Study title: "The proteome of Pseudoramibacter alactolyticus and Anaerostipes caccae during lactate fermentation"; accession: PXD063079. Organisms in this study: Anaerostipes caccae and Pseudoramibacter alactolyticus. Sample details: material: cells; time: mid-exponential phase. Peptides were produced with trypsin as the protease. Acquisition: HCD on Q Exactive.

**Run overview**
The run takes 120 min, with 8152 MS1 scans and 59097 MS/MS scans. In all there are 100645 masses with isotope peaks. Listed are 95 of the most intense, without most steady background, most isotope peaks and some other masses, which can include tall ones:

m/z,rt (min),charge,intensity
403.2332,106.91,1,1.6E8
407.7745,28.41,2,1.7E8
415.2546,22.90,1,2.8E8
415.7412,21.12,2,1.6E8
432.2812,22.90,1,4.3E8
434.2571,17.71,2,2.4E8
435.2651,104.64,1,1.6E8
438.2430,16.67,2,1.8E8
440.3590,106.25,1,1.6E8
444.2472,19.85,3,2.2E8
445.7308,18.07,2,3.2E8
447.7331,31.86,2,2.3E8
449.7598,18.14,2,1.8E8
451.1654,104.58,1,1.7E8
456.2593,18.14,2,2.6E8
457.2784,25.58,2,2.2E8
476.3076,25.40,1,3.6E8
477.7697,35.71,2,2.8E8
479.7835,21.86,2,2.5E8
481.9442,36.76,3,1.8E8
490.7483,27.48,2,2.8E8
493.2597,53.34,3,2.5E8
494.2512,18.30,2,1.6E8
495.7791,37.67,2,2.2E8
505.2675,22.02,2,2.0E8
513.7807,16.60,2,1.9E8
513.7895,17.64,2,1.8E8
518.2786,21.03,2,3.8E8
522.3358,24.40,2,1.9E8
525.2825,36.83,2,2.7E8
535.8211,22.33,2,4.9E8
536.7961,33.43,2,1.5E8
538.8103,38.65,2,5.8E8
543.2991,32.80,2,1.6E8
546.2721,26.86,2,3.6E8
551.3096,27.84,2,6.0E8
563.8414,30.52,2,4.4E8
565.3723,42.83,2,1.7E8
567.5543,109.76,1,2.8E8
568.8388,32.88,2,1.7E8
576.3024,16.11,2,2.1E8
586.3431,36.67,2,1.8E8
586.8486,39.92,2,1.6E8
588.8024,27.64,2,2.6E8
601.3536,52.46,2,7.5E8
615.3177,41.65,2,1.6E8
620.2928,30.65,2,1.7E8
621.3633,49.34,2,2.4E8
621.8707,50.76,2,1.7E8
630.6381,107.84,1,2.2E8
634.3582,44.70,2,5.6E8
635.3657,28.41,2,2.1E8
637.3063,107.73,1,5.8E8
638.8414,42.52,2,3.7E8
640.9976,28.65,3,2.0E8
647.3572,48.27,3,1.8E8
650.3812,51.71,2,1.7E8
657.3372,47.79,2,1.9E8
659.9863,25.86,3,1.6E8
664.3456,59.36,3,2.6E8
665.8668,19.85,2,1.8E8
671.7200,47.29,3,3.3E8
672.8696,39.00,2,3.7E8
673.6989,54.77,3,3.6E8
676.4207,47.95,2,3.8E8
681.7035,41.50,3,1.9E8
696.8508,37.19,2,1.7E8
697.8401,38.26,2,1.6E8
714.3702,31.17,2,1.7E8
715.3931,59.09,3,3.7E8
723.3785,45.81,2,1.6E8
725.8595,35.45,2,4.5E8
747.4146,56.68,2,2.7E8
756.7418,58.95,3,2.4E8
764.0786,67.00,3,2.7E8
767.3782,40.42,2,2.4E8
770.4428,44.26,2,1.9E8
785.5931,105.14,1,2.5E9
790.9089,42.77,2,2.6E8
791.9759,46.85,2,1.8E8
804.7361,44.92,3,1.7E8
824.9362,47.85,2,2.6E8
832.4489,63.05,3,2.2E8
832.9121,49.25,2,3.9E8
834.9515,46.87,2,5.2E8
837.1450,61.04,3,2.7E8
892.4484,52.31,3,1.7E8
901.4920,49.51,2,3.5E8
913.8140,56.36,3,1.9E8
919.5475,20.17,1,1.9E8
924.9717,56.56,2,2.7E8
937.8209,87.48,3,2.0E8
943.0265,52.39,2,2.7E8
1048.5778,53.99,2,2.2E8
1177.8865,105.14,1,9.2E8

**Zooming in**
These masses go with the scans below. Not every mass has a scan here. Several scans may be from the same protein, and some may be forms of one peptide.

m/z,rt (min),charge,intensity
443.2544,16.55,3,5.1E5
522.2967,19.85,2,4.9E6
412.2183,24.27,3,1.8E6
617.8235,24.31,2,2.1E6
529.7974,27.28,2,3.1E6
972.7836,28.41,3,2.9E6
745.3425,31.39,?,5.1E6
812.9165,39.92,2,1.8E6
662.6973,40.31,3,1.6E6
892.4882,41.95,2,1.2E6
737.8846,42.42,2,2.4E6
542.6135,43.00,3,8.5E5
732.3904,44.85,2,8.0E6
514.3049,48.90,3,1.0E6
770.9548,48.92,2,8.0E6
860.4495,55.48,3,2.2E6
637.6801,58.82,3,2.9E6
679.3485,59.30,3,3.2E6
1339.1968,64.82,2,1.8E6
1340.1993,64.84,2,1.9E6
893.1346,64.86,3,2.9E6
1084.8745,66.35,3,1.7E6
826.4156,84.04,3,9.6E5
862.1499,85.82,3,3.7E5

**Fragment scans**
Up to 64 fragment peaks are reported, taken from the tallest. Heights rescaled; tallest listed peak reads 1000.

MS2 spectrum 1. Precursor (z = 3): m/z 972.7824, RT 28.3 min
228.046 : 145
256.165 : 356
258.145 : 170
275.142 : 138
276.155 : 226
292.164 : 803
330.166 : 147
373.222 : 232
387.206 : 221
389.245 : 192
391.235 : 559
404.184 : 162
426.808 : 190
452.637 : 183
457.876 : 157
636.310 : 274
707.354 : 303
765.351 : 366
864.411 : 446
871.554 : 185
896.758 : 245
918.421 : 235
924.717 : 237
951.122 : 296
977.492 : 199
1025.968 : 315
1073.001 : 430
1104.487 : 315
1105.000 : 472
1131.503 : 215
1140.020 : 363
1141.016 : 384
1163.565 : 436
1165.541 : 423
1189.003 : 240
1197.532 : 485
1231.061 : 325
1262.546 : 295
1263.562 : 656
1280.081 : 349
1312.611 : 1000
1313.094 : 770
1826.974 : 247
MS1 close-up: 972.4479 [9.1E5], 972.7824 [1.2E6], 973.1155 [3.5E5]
Suggested sequence: no confident match
A peptide near this m/z would explain some peaks: YKVMNAPERM[+15.9949]EEEQGEIVEC[+57.0215]SIEK, charge 3, m/z 972.12; its peaks: 276.155: y_2; 292.164: b_2; 391.235: b_3; 707.354: b_6; 864.411: y_7; 977.492: y_8; 1163.565: y_10

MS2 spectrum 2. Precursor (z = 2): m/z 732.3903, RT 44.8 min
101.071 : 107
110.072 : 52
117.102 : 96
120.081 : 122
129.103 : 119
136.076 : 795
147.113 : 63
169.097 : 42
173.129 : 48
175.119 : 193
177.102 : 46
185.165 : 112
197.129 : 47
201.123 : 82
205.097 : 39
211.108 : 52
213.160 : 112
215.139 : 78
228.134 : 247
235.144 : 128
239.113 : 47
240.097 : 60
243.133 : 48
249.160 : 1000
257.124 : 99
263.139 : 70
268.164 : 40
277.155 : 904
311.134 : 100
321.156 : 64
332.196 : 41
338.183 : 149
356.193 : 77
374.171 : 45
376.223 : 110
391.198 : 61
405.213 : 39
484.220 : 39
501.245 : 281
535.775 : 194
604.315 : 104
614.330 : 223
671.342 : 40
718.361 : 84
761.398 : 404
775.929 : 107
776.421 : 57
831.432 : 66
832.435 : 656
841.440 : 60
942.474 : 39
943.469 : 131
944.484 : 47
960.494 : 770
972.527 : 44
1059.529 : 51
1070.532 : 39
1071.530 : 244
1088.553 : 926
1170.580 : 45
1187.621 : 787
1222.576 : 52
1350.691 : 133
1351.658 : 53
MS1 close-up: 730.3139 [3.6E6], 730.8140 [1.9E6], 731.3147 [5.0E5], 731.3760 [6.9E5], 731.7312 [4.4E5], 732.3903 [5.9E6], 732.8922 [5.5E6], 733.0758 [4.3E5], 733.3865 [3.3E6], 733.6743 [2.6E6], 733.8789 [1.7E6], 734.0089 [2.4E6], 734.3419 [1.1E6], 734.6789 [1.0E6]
Suggested sequence: IYVQQAFLYYR (99%)
Peak identities: 101.071: Imm-Q; 120.081: Imm-F; 136.076: Imm-Y; 175.119: y_1; 228.134: int. VQ; 235.144: int. YV-CO; 249.160: a_2; 257.124: int. QQ; 263.139: int. YV; 277.155: b_2; 321.156: y_2-NH3; 332.196: int. AFL; 338.183: y_2; 356.193: int. VQQ; 376.223: b_3; 391.198: int. YVQ; 484.220: y_3-NH3; 501.245: y_3; 614.330: y_4; 761.398: y_5; 832.435: y_6; 943.469: y_7-NH3; 960.494: y_7; 1071.530: y_8-NH3; 1088.553: y_8; 1187.621: y_9; 1350.691: y_10

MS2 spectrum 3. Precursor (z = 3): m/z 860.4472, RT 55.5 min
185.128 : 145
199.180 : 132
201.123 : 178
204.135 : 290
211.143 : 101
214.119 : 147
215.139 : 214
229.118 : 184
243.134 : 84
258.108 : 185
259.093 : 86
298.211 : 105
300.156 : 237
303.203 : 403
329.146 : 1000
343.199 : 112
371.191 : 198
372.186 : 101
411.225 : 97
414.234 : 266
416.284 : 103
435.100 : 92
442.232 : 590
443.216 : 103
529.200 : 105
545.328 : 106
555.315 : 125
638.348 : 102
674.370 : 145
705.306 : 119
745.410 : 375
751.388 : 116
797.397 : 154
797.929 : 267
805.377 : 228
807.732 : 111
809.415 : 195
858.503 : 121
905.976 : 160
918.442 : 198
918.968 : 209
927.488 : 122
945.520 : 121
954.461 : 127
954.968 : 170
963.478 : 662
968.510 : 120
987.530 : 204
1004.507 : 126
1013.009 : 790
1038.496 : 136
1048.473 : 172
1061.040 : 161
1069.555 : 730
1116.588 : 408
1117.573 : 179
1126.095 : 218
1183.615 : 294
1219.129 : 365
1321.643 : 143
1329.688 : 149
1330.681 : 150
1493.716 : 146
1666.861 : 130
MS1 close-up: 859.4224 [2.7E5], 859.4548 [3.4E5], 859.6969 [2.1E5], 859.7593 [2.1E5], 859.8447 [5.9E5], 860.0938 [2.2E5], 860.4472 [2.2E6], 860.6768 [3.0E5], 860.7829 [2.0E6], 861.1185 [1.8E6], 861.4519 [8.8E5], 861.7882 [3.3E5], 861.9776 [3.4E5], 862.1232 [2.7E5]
Suggested sequence: AAADIIVDTDHKNVEEIAEEIVGK (99%)
Peak identities: 185.128: int. IA; 201.123: int. DI-CO; 204.135: y_2; 214.119: b_3; 215.139: int. EI-CO; 229.118: int. DI; 243.134: int. EI; 258.108: int. AAD; 259.093: int. EE; 300.156: int. ADI; 303.203: y_3; 329.146: b_4; 371.191: int. AADI; 414.234: a_5; 416.284: y_4; 442.232: b_5; 443.216: int. EEIA; 545.328: y_5; 555.315: b_6; 674.370: y_6; 745.410: y_7; 751.388: b_8-H2O; 797.929: y_14²⁺; 858.503: y_8; 905.976: y_16²⁺; 954.461: y_17-H2O²⁺; 954.968: y_17-NH3²⁺; 963.478: y_17²⁺; 987.530: y_9; 1004.507: y_18-NH3²⁺; 1013.009: y_18²⁺; 1061.040: y_19-NH3²⁺; 1069.555: y_19²⁺; 1116.588: y_10; 1117.573: y_20-NH3²⁺; 1126.095: y_20²⁺; 1183.615: y_21²⁺; 1219.129: y_22²⁺; 1329.688: y_12; 1330.681: y_12 isotope

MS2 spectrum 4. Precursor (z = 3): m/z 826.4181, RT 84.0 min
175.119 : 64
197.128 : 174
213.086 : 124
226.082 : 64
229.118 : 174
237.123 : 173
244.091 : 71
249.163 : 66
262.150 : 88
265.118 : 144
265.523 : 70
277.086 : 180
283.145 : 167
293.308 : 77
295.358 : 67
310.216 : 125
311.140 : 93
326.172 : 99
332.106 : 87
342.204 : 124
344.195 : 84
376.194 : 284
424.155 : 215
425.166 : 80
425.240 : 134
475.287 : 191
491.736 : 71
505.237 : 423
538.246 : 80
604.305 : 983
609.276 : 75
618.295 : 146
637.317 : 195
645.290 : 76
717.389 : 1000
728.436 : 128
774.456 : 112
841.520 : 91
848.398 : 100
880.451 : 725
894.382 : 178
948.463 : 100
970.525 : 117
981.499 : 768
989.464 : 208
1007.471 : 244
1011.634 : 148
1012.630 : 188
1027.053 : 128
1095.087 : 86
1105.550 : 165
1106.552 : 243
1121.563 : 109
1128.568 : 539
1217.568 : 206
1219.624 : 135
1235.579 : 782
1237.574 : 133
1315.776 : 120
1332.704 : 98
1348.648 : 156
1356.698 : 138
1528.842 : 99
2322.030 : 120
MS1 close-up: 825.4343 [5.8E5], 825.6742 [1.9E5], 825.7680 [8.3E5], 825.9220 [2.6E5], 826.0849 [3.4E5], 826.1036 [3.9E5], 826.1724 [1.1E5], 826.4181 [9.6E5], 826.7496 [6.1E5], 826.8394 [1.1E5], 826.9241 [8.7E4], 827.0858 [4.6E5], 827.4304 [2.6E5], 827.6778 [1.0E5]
Suggested sequence: ENTYKEEILDIFTYIVENSR selected as M+1 (99%)
Peak identities: 175.119: y_1; 226.082: b_2-H2O; 229.118: int. LD; 237.123: int. TY-CO; 244.091: b_2; 262.150: y_2; 265.118: int. TY; 342.204: int. ILD; 376.194: y_3; 505.237: y_4; 604.305: y_5; 618.295: b_10²⁺; 717.389: y_6; 880.451: y_7; 894.382: b_7; 981.499: y_8; 989.464: b_8-H2O; 1007.471: b_8; 1128.568: y_9; 1217.568: b_10-H2O; 1235.579: b_10

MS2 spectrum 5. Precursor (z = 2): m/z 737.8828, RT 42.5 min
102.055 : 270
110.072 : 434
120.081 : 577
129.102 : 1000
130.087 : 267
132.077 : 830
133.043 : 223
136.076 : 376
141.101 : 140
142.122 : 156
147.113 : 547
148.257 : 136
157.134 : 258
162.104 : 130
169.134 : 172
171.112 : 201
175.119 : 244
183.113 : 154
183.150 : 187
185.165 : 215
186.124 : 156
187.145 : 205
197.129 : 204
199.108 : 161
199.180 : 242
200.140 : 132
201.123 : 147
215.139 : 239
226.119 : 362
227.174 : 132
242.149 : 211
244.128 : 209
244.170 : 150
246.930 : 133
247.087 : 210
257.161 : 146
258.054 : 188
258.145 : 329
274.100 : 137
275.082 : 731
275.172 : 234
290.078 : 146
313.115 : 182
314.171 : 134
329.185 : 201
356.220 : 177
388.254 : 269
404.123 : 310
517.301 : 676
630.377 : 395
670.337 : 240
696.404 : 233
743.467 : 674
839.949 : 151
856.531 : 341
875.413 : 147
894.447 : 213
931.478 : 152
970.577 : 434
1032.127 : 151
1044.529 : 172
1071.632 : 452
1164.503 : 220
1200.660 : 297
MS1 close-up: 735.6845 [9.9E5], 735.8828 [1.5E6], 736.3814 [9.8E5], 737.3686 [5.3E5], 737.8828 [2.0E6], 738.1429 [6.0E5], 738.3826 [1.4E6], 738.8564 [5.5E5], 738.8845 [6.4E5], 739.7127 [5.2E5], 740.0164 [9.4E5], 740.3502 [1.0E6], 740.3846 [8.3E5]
Suggested sequence: NC[+57.0215]ETNLLIELQK (99%)
Peak identities: 102.055: Imm-E; 129.102: y_1-H2O; 130.087: y_1-NH3; 133.043: Imm-C(cam); 147.113: y_1; 247.087: a_2; 257.161: y_2-H2O; 258.054: b_2-NH3; 258.145: y_2-NH3; 275.082: b_2; 275.172: y_2; 356.220: int. LIE; 388.254: y_3; 404.123: b_3; 517.301: y_4; 630.377: y_5; 743.467: y_6; 970.577: y_8; 1071.632: y_9; 1200.660: y_10

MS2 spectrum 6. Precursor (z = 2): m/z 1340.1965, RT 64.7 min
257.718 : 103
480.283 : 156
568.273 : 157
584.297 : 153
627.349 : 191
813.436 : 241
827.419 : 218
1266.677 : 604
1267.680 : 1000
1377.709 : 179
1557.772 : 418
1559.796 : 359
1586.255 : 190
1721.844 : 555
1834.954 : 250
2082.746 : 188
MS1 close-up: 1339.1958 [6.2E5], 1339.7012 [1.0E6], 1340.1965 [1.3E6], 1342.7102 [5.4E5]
Suggested sequence: LNSLSSLEIYYQPENLSVFYVAK selected as M+2 (60%); else anything else (40%)
Peak identities: 480.283: y_4; 568.273: int. IYYQ; 584.297: b_6-H2O; 627.349: y_5; 813.436: y_7; 827.419: b_8-NH3; 1266.677: y_11; 1267.680: y_11 isotope; 1377.709: y_12-NH3; 1557.772: y_13

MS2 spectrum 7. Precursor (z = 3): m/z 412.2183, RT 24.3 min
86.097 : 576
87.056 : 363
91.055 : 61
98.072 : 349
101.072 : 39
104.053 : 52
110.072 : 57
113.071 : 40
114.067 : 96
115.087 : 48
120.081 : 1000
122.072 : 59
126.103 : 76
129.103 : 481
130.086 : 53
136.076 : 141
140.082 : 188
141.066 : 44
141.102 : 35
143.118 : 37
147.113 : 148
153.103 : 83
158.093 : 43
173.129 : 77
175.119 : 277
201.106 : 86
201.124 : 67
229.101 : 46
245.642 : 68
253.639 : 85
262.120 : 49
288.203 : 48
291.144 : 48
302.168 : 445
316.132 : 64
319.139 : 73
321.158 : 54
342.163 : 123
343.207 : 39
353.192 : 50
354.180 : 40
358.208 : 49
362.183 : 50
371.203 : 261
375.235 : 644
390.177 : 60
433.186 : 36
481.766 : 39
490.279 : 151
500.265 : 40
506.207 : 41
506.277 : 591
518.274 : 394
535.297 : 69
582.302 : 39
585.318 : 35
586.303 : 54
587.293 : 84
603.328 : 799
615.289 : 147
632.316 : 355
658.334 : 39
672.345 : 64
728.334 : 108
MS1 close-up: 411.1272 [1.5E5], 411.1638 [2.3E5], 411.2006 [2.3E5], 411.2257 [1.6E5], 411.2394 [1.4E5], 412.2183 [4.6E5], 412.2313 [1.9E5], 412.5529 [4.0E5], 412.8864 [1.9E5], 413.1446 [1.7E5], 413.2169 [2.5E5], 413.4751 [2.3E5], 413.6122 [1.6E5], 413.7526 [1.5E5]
Suggested sequence: KAGGGFNPMSIR (99%)
Peak identities: 86.097: Imm-L/I; 87.056: Imm-N; 104.053: Imm-M; 120.081: b_3-H2O²⁺; 158.093: y_1-NH3; 173.129: int. SI-CO; 175.119: y_1; 201.106: int. PM-CO; 201.124: int. SI; 229.101: int. PM; 253.639: y_4²⁺; 262.120: int. FN; 288.203: y_2; 302.168: y_5²⁺; 316.132: int. PMS; 319.139: int. GFN; 343.207: a_5; 353.192: b_5-H2O; 354.180: b_5-NH3; 358.208: y_3-NH3; 371.203: b_5; 375.235: y_3; 490.279: a_6; 500.265: b_6-H2O; 506.277: y_4; 518.274: b_6; 585.318: y_5-H2O; 586.303: y_5-NH3; 603.328: y_5; 615.289: b_7-NH3; 632.316: b_7

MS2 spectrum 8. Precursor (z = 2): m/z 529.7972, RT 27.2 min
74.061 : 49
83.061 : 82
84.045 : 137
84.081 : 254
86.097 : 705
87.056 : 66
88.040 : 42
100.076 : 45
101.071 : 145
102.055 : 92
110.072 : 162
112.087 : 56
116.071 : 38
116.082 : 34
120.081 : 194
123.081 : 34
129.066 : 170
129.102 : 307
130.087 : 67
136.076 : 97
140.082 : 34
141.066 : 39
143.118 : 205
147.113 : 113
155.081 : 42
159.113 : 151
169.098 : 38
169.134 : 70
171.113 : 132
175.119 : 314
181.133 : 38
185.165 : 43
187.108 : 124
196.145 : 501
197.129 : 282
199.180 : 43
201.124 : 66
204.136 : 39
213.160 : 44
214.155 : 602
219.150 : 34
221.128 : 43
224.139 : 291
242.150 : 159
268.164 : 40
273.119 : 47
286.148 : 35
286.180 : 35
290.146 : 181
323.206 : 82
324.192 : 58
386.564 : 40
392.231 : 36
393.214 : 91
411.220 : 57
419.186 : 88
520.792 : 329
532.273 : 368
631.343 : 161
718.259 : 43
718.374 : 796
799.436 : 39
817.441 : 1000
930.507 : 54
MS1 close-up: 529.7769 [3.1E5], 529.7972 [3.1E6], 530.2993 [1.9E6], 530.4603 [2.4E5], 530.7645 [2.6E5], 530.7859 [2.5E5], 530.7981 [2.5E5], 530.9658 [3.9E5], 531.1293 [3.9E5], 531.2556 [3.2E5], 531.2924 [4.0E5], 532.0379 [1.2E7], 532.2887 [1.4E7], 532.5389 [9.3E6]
Suggested sequence: QIVSVLEDR (99%)
Peak identities: 84.045: Imm-E-H2O; 86.097: Imm-L/I; 88.040: Imm-D; 101.071: a_1; 102.055: Imm-E; 112.087: Imm-R-NH3; 159.113: int. VS-CO; 169.098: int. VS-H2O; 175.119: y_1; 185.165: int. IV-CO; 187.108: int. VS; 213.160: int. IV; 214.155: a_2; 224.139: b_2-H2O; 242.150: b_2; 273.119: y_2-NH3; 290.146: y_2; 323.206: b_3-H2O; 324.192: b_3-NH3; 411.220: b_4-NH3; 419.186: y_3; 520.792: precursor-H2O²⁺; 532.273: y_4; 631.343: y_5; 718.374: y_6; 799.436: y_7-H2O; 817.441: y_7

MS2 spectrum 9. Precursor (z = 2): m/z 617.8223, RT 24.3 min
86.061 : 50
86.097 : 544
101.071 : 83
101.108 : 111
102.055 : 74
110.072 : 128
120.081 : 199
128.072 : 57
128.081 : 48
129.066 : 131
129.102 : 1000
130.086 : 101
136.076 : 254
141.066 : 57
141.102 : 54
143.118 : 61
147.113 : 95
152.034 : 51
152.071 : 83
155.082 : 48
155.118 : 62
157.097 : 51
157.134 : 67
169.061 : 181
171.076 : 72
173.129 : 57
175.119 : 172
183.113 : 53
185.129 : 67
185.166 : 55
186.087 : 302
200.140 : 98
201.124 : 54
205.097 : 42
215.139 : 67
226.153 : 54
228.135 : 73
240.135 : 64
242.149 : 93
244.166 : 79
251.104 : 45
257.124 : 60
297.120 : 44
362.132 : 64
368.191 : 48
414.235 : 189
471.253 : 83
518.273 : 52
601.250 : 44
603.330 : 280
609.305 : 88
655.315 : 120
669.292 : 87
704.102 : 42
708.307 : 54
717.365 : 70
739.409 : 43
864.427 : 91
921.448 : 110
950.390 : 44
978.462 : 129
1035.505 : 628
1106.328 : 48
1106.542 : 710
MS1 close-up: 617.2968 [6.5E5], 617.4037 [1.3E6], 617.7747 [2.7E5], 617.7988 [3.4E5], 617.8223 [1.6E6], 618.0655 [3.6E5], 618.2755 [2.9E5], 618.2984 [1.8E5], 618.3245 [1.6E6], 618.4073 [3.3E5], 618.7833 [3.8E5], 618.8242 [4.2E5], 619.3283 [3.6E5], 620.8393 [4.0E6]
Same neutral mass as scan 7, at another charge and at about the same time. Recurring here: that scan's b_6, y_1 and y_5.
Suggested sequence: KAGGGFNPMSIR (99%)
Peak identities: 86.097: Imm-L/I; 101.071: int. AG-CO; 101.108: a_1; 120.081: Imm-F; 129.066: int. AG; 173.129: int. SI-CO; 175.119: y_1; 183.113: b_2-NH3; 186.087: int. AGG; 200.140: b_2; 201.124: int. SI; 205.097: int. GF; 240.135: b_3-NH3; 518.273: b_6; 603.330: y_5; 609.305: precursor-NH3²⁺; 717.365: y_6; 1035.505: y_10; 1106.542: y_11

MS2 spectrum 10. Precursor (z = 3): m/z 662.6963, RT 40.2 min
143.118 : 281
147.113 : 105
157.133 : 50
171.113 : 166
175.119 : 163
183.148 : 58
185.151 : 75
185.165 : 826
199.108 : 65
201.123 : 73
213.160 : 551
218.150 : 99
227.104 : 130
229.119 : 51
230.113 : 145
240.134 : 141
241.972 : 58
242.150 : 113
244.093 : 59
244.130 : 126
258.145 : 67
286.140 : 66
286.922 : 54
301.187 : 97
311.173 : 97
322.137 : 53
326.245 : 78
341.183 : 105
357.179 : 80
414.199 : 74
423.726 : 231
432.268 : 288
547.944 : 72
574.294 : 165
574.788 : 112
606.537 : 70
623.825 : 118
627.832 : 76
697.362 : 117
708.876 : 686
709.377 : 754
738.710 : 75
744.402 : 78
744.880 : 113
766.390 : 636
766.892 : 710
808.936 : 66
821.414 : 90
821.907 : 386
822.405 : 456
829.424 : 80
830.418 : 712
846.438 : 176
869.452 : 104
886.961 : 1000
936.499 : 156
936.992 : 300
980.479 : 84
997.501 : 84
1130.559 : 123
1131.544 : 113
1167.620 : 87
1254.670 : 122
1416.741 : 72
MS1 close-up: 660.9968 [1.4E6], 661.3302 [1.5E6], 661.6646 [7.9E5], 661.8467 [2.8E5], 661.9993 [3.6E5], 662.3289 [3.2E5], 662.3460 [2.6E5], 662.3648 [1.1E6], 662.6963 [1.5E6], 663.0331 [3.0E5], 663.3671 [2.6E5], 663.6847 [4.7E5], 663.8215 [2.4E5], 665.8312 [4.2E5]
Suggested sequence: IVIQDGLVSVDGEIDTRR selected as M+1 (99%)
Peak identities: 143.118: int. GL-CO; 171.113: int. GL; 175.119: y_1; 185.165: a_2; 201.123: int. ID-CO; 213.160: b_2; 229.119: int. ID; 242.150: int. IQ; 244.093: int. QD; 286.140: int. DGL; 326.245: b_3; 357.179: int. IQD; 414.199: int. IQDG; 423.726: y_7²⁺; 432.268: y_3; 574.294: y_10²⁺; 623.825: y_11²⁺; 708.876: y_13²⁺; 709.377: y_13²⁺ isotope; 766.390: y_14²⁺; 766.892: y_14²⁺ isotope; 821.414: y_15-H2O²⁺; 821.907: y_15-NH3²⁺; 822.405: y_15-NH3²⁺ isotope; 829.424: y_7-NH3; 830.418: y_15²⁺; 846.438: y_7; 886.961: y_16²⁺; 936.499: y_17²⁺; 1416.741: y_13

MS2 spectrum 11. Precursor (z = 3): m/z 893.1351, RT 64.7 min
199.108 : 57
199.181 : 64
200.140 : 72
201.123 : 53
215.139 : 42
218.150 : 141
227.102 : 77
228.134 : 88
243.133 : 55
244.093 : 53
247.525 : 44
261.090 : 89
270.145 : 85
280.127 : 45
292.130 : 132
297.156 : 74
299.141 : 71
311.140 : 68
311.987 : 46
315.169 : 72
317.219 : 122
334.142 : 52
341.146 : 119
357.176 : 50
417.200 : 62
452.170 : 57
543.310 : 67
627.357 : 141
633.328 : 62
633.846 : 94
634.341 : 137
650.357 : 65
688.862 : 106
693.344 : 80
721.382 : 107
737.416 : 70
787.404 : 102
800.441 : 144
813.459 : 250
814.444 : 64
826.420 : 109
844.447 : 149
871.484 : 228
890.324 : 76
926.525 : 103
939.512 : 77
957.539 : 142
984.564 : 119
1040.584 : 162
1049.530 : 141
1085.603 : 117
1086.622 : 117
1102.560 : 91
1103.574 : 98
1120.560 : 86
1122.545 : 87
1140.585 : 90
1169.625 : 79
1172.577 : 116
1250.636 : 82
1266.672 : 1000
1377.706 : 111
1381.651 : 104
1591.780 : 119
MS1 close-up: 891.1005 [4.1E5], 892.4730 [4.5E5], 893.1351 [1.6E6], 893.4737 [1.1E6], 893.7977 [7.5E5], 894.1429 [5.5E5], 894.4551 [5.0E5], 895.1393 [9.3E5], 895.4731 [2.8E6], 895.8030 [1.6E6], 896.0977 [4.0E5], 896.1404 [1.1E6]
Suggested sequence: LNSLSSLEIYYQPENLSVFYVAK (99%)
Peak identities: 199.108: int. PE-CO; 200.140: a_2; 201.123: y_2-NH3; 215.139: int. LE-CO; 218.150: y_2; 227.102: int. PE; 228.134: b_2; 243.133: int. LE; 244.093: int. EN; 292.130: int. YQ; 297.156: b_3-H2O; 311.140: int. FY; 315.169: b_3; 317.219: y_3; 341.146: int. PEN; 417.200: int. SSLE; 627.357: y_5; 633.846: y_11²⁺; 688.862: y_12-H2O²⁺; 813.459: y_7; 826.420: b_8-H2O; 844.447: b_8; 926.525: y_8; 939.512: b_9-H2O; 957.539: b_9; 1040.584: y_9; 1102.560: b_10-H2O; 1103.574: b_10-NH3; 1169.625: y_10; 1266.672: y_11; 1377.706: y_12-NH3

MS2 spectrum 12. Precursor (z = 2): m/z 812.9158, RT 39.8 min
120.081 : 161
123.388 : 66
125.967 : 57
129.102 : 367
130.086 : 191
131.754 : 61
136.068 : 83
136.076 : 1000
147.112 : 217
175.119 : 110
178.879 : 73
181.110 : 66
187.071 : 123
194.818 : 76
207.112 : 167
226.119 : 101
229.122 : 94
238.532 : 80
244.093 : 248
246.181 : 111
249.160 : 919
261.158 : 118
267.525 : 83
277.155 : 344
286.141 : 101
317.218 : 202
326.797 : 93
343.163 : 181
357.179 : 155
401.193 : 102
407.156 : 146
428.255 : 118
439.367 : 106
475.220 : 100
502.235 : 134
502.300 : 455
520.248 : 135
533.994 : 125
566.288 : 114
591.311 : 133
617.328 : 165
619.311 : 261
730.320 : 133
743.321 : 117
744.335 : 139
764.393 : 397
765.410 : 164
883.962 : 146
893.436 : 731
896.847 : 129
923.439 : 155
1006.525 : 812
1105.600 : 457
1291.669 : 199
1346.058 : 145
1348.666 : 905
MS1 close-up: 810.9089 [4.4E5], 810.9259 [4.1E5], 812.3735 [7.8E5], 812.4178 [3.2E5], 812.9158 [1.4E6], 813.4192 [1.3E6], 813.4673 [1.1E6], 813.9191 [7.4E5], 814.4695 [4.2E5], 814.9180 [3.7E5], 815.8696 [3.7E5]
Suggested sequence: LYGGEVIEFDGQAVK (99%)
Peak identities: 120.081: Imm-F; 129.102: y_1-H2O; 130.086: y_1-NH3; 136.076: Imm-Y; 147.112: y_1; 187.071: int. GE; 244.093: int. GGE; 246.181: y_2; 249.160: a_2; 277.155: b_2; 286.141: int. GEV; 317.218: y_3; 343.163: int. GGEV; 407.156: int. YGGE; 428.255: y_4-NH3; 502.235: b_5-H2O; 502.300: y_5; 520.248: b_5; 591.311: a_6; 617.328: y_6; 619.311: b_6; 764.393: y_7; 893.436: y_8; 1006.525: y_9; 1105.600: y_10; 1291.669: y_12; 1348.666: y_13

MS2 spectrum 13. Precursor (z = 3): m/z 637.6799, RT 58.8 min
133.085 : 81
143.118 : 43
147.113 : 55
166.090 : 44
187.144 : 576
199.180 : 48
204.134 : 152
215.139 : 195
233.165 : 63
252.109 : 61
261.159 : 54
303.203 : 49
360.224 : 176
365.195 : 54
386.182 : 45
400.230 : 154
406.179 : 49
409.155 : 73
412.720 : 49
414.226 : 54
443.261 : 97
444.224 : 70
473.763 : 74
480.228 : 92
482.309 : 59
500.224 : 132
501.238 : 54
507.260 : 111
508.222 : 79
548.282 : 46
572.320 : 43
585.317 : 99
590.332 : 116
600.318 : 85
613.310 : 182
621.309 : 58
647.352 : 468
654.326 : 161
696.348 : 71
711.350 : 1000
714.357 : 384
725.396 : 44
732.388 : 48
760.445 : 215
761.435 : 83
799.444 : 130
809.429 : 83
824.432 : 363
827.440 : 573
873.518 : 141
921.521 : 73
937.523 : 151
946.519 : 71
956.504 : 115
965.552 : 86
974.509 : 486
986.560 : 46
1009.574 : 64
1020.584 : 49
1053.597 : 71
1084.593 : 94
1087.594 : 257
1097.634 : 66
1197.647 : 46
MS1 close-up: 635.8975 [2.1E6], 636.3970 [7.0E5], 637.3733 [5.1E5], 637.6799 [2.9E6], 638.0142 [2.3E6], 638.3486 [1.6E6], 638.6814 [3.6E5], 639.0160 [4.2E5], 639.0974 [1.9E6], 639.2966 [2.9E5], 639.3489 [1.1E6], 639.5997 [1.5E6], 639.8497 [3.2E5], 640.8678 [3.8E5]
Suggested sequence: TLFTHNIFLIGFM[+15.9949]GVGK (99%)
Peak identities: 147.113: y_1; 187.144: a_2; 204.134: y_2; 215.139: b_2; 233.165: int. LF-CO; 252.109: int. HN; 261.159: int. LF; 303.203: y_3; 360.224: y_4; 365.195: int. HNI; 386.182: int. FTH; 409.155: int. GFM[+15.9949]G; 412.720: y_8²⁺; 414.226: b_7²⁺; 443.261: y_5-CH4SO; 500.224: int. FTHN; 507.260: y_5; 572.320: a_5; 590.332: y_6-CH4SO; 600.318: b_5; 647.352: y_7-CH4SO; 654.326: y_6; 696.348: b_6-H2O; 711.350: y_7; 714.357: b_6; 799.444: a_7; 809.429: b_7-H2O; 824.432: y_8; 827.440: b_7; 873.518: y_9-CH4SO; 937.523: y_9; 946.519: a_8; 956.504: b_8-H2O; 974.509: b_8; 1020.584: y_10-CH4SO; 1084.593: y_10; 1087.594: b_9

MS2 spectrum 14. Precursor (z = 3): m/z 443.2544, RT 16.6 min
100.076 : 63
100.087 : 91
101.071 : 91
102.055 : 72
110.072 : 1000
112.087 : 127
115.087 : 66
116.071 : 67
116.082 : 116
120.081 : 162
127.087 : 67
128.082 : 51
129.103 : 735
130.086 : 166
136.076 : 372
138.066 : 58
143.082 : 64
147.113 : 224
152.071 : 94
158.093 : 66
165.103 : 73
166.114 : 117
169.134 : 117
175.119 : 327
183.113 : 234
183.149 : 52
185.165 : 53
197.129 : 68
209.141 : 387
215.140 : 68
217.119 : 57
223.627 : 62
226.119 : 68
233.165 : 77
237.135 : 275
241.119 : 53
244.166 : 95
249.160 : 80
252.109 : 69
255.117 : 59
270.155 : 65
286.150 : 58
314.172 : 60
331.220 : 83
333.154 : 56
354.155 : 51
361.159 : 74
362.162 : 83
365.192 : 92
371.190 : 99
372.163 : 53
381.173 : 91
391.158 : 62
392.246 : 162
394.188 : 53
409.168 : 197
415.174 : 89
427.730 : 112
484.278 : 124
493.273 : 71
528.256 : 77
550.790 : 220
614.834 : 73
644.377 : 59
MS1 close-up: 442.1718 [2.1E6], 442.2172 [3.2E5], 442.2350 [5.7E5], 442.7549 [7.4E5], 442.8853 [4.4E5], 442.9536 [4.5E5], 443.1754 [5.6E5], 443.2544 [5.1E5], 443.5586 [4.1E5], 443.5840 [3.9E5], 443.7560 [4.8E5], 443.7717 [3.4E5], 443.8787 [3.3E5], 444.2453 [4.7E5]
Suggested sequence: VKDSDERPLLR (90%)
Peak identities: 102.055: Imm-E; 112.087: Imm-R-NH3; 158.093: y_1-NH3; 175.119: y_1; 392.246: y_6²⁺; 493.273: y_8²⁺; 550.790: y_9²⁺; 614.834: y_10²⁺

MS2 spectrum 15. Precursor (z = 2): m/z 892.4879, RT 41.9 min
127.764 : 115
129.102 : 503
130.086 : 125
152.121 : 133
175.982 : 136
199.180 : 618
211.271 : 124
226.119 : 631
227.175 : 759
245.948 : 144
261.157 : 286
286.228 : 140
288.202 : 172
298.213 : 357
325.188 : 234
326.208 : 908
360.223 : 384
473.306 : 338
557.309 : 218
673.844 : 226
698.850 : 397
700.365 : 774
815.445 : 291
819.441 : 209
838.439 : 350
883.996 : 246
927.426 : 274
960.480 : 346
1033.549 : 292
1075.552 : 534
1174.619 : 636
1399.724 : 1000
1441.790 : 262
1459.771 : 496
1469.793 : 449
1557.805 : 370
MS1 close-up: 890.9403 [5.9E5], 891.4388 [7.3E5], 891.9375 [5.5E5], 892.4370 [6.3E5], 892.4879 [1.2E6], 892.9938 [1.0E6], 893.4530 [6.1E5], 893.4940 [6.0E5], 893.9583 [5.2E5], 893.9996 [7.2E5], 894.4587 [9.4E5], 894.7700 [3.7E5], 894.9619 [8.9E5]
Suggested sequence: ILASPQVEMDQVIVNK (99%)
Peak identities: 129.102: y_1-H2O; 130.086: y_1-NH3; 199.180: a_2; 226.119: int. PQ; 227.175: b_2; 261.157: y_2; 298.213: b_3; 325.188: int. PQV; 360.223: y_3; 473.306: y_4; 700.365: y_12²⁺; 1075.552: y_9; 1174.619: y_10; 1399.724: y_12; 1557.805: y_14

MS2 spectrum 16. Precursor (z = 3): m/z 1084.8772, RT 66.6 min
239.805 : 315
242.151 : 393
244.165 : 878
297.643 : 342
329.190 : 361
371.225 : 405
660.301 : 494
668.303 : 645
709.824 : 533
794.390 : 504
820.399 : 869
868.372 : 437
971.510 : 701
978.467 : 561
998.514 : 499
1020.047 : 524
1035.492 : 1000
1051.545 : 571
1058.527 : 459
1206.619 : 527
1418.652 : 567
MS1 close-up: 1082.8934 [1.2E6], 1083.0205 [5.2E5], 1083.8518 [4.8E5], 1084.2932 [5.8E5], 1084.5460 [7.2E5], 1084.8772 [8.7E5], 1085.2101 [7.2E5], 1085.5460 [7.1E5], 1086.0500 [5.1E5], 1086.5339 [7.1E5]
Suggested sequence: ITAAM[+15.9949]DKLDDGDGVLVFVDILGGTPSNTVM[+15.9949]R (60%); else anything else (40%)
Peak identities: 660.301: b_13²⁺; 709.824: b_14²⁺; 820.399: y_7; 978.467: y_9; 1035.492: y_10; 1418.652: b_14

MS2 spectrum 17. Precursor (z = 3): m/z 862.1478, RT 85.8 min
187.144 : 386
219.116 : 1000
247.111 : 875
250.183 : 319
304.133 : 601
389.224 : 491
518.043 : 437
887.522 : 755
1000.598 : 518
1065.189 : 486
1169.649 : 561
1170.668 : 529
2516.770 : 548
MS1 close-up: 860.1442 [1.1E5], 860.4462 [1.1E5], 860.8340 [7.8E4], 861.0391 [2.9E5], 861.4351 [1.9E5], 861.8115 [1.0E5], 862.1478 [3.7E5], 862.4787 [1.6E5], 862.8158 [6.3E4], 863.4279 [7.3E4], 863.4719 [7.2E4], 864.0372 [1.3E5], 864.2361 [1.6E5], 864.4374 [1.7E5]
Suggested sequence: M[+15.9949]VGILIATHGGFAEGLLSAVELIAGK selected as M+1 (60%); else anything else (40%)
Peak identities: 219.116: a_2; 247.111: b_2; 304.133: b_3; 887.522: y_9; 1000.598: y_10

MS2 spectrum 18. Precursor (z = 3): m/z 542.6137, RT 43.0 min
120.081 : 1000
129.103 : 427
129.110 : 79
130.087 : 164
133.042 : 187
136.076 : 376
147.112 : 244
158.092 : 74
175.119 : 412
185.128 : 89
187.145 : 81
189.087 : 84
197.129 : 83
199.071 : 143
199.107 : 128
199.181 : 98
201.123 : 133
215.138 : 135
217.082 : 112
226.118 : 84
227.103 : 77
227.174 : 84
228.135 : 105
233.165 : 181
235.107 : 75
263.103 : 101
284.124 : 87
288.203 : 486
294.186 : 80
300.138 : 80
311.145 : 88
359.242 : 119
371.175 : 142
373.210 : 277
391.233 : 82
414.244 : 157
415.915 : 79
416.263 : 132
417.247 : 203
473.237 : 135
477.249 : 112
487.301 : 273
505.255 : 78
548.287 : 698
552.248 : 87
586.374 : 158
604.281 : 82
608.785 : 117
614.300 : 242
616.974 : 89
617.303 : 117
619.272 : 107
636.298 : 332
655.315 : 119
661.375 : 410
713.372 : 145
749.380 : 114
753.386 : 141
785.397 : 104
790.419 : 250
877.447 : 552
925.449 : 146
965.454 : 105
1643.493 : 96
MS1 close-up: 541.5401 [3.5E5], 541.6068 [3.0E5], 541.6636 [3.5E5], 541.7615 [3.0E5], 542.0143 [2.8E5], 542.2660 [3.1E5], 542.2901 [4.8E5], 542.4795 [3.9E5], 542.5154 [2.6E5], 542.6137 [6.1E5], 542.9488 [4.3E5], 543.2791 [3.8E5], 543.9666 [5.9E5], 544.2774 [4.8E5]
Suggested sequence: KNTEYISELMEIR (99%)
Peak identities: 136.076: Imm-Y; 158.092: y_1-NH3; 175.119: y_1; 226.118: b_2-NH3; 288.203: y_2; 417.247: y_3; 473.237: b_4; 548.287: y_4; 619.272: b_5-NH3; 636.298: b_5; 661.375: y_5; 749.380: b_6; 790.419: y_6; 877.447: y_7; 965.454: b_8

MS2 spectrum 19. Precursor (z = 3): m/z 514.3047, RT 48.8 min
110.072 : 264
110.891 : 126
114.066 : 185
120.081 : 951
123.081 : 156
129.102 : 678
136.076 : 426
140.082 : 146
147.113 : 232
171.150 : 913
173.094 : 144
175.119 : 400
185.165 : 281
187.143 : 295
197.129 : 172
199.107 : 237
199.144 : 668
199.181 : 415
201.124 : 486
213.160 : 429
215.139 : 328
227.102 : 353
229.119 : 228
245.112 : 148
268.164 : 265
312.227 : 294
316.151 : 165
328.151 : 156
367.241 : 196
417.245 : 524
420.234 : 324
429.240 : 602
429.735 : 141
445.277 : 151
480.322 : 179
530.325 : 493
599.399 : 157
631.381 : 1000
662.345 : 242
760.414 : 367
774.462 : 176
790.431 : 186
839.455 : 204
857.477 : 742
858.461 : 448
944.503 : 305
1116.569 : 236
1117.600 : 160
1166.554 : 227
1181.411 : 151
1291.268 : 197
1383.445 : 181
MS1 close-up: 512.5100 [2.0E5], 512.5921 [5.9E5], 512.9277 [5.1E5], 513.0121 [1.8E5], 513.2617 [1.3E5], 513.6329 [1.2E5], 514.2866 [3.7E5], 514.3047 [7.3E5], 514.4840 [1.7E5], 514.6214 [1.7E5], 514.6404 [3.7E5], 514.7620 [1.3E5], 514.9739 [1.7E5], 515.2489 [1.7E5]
Suggested sequence: VVLLTASPETILER (99%)
Peak identities: 171.150: a_2; 173.094: int. TA; 175.119: y_1; 185.165: int. VL-CO; 187.143: int. LT-CO; 197.129: int. LT-H2O; 199.107: int. PE-CO; 199.144: b_2; 213.160: int. VL; 215.139: int. LT; 227.102: int. PE; 312.227: b_3; 328.151: int. PET; 417.245: y_3; 420.234: y_7-H2O²⁺; 429.240: y_7²⁺; 530.325: y_4; 631.381: y_5; 760.414: y_6; 839.455: y_7-H2O; 857.477: y_7; 944.503: y_8

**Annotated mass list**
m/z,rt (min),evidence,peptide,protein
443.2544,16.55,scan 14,VKDSDERPLLR,aroK
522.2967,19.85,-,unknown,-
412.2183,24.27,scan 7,KAGGGFNPMSIR,Uncharacterized protein (B0MHC5)
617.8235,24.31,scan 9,KAGGGFNPMSIR,Uncharacterized protein (B0MHC5)
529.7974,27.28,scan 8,QIVSVLEDR,aroK
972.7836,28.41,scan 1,unknown,-
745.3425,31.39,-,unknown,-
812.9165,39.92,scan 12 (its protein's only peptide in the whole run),LYGGEVIEFDGQAVK,Uncharacterized protein (B0MGR4) (rests on one peptide)
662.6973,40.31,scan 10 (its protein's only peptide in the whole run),IVIQDGLVSVDGEIDTRR selected as M+1,Uncharacterized protein (B0MGR4) (rests on one peptide)
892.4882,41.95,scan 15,ILASPQVEMDQVIVNK,aroK
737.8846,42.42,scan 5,NC[+57.0215]ETNLLIELQK,aroK
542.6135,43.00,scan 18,KNTEYISELMEIR,aroK
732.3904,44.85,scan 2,IYVQQAFLYYR,Uncharacterized protein (B0MHC5)
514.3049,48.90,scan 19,VVLLTASPETILER,aroK
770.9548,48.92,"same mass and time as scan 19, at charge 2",VVLLTASPETILER,aroK
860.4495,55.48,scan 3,AAADIIVDTDHKNVEEIAEEIVGK,aroK
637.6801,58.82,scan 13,TLFTHNIFLIGFM[+15.9949]GVGK,aroK
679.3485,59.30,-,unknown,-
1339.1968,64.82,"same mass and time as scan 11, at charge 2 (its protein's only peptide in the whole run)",LNSLSSLEIYYQPENLSVFYVAK,Uncharacterized protein (B0MDE6) (rests on one peptide)
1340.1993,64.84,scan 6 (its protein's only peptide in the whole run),LNSLSSLEIYYQPENLSVFYVAK selected as M+2 (uncertain),"Uncharacterized protein (B0MDE6), if the peptide is right (rests on one peptide)"
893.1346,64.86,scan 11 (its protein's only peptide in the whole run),LNSLSSLEIYYQPENLSVFYVAK,Uncharacterized protein (B0MDE6) (rests on one peptide)
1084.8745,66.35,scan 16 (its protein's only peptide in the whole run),ITAAM[+15.9949]DKLDDGDGVLVFVDILGGTPSNTVM[+15.9949]R (uncertain),"PTS system fructose IIA component (B0MGG3), if the peptide is right (rests on one peptide)"
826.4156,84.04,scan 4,ENTYKEEILDIFTYIVENSR selected as M+1,aroK
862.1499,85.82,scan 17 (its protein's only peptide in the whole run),M[+15.9949]VGILIATHGGFAEGLLSAVELIAGK selected as M+1 (uncertain),"PTS system fructose IIA component (B0MGG3), if the peptide is right (rests on one peptide)"

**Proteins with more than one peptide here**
- Scans 2, 7 and 9: 2 peptides of Uncharacterized protein (ANACAC_02887, B0MHC5, Anaerostipes caccae). These scans cover residues 113-135 of its 204 residues.
- Scans 3, 4, 5, 8, 13, 14, 15, 18 and 19: 9 peptides of Shikimate kinase (aroK, B0MDT6, Anaerostipes caccae). These scans cover residues 17-25, 62-81, 87-103, 113-128, 147-158, 186-210, 213-225 and 231-254 of its 258 residues.
- Scans 10 and 12: 2 peptides of Uncharacterized protein (ANACAC_02783, B0MGR4, Anaerostipes caccae). These scans cover residues 31-48 and 52-66 of its 69 residues.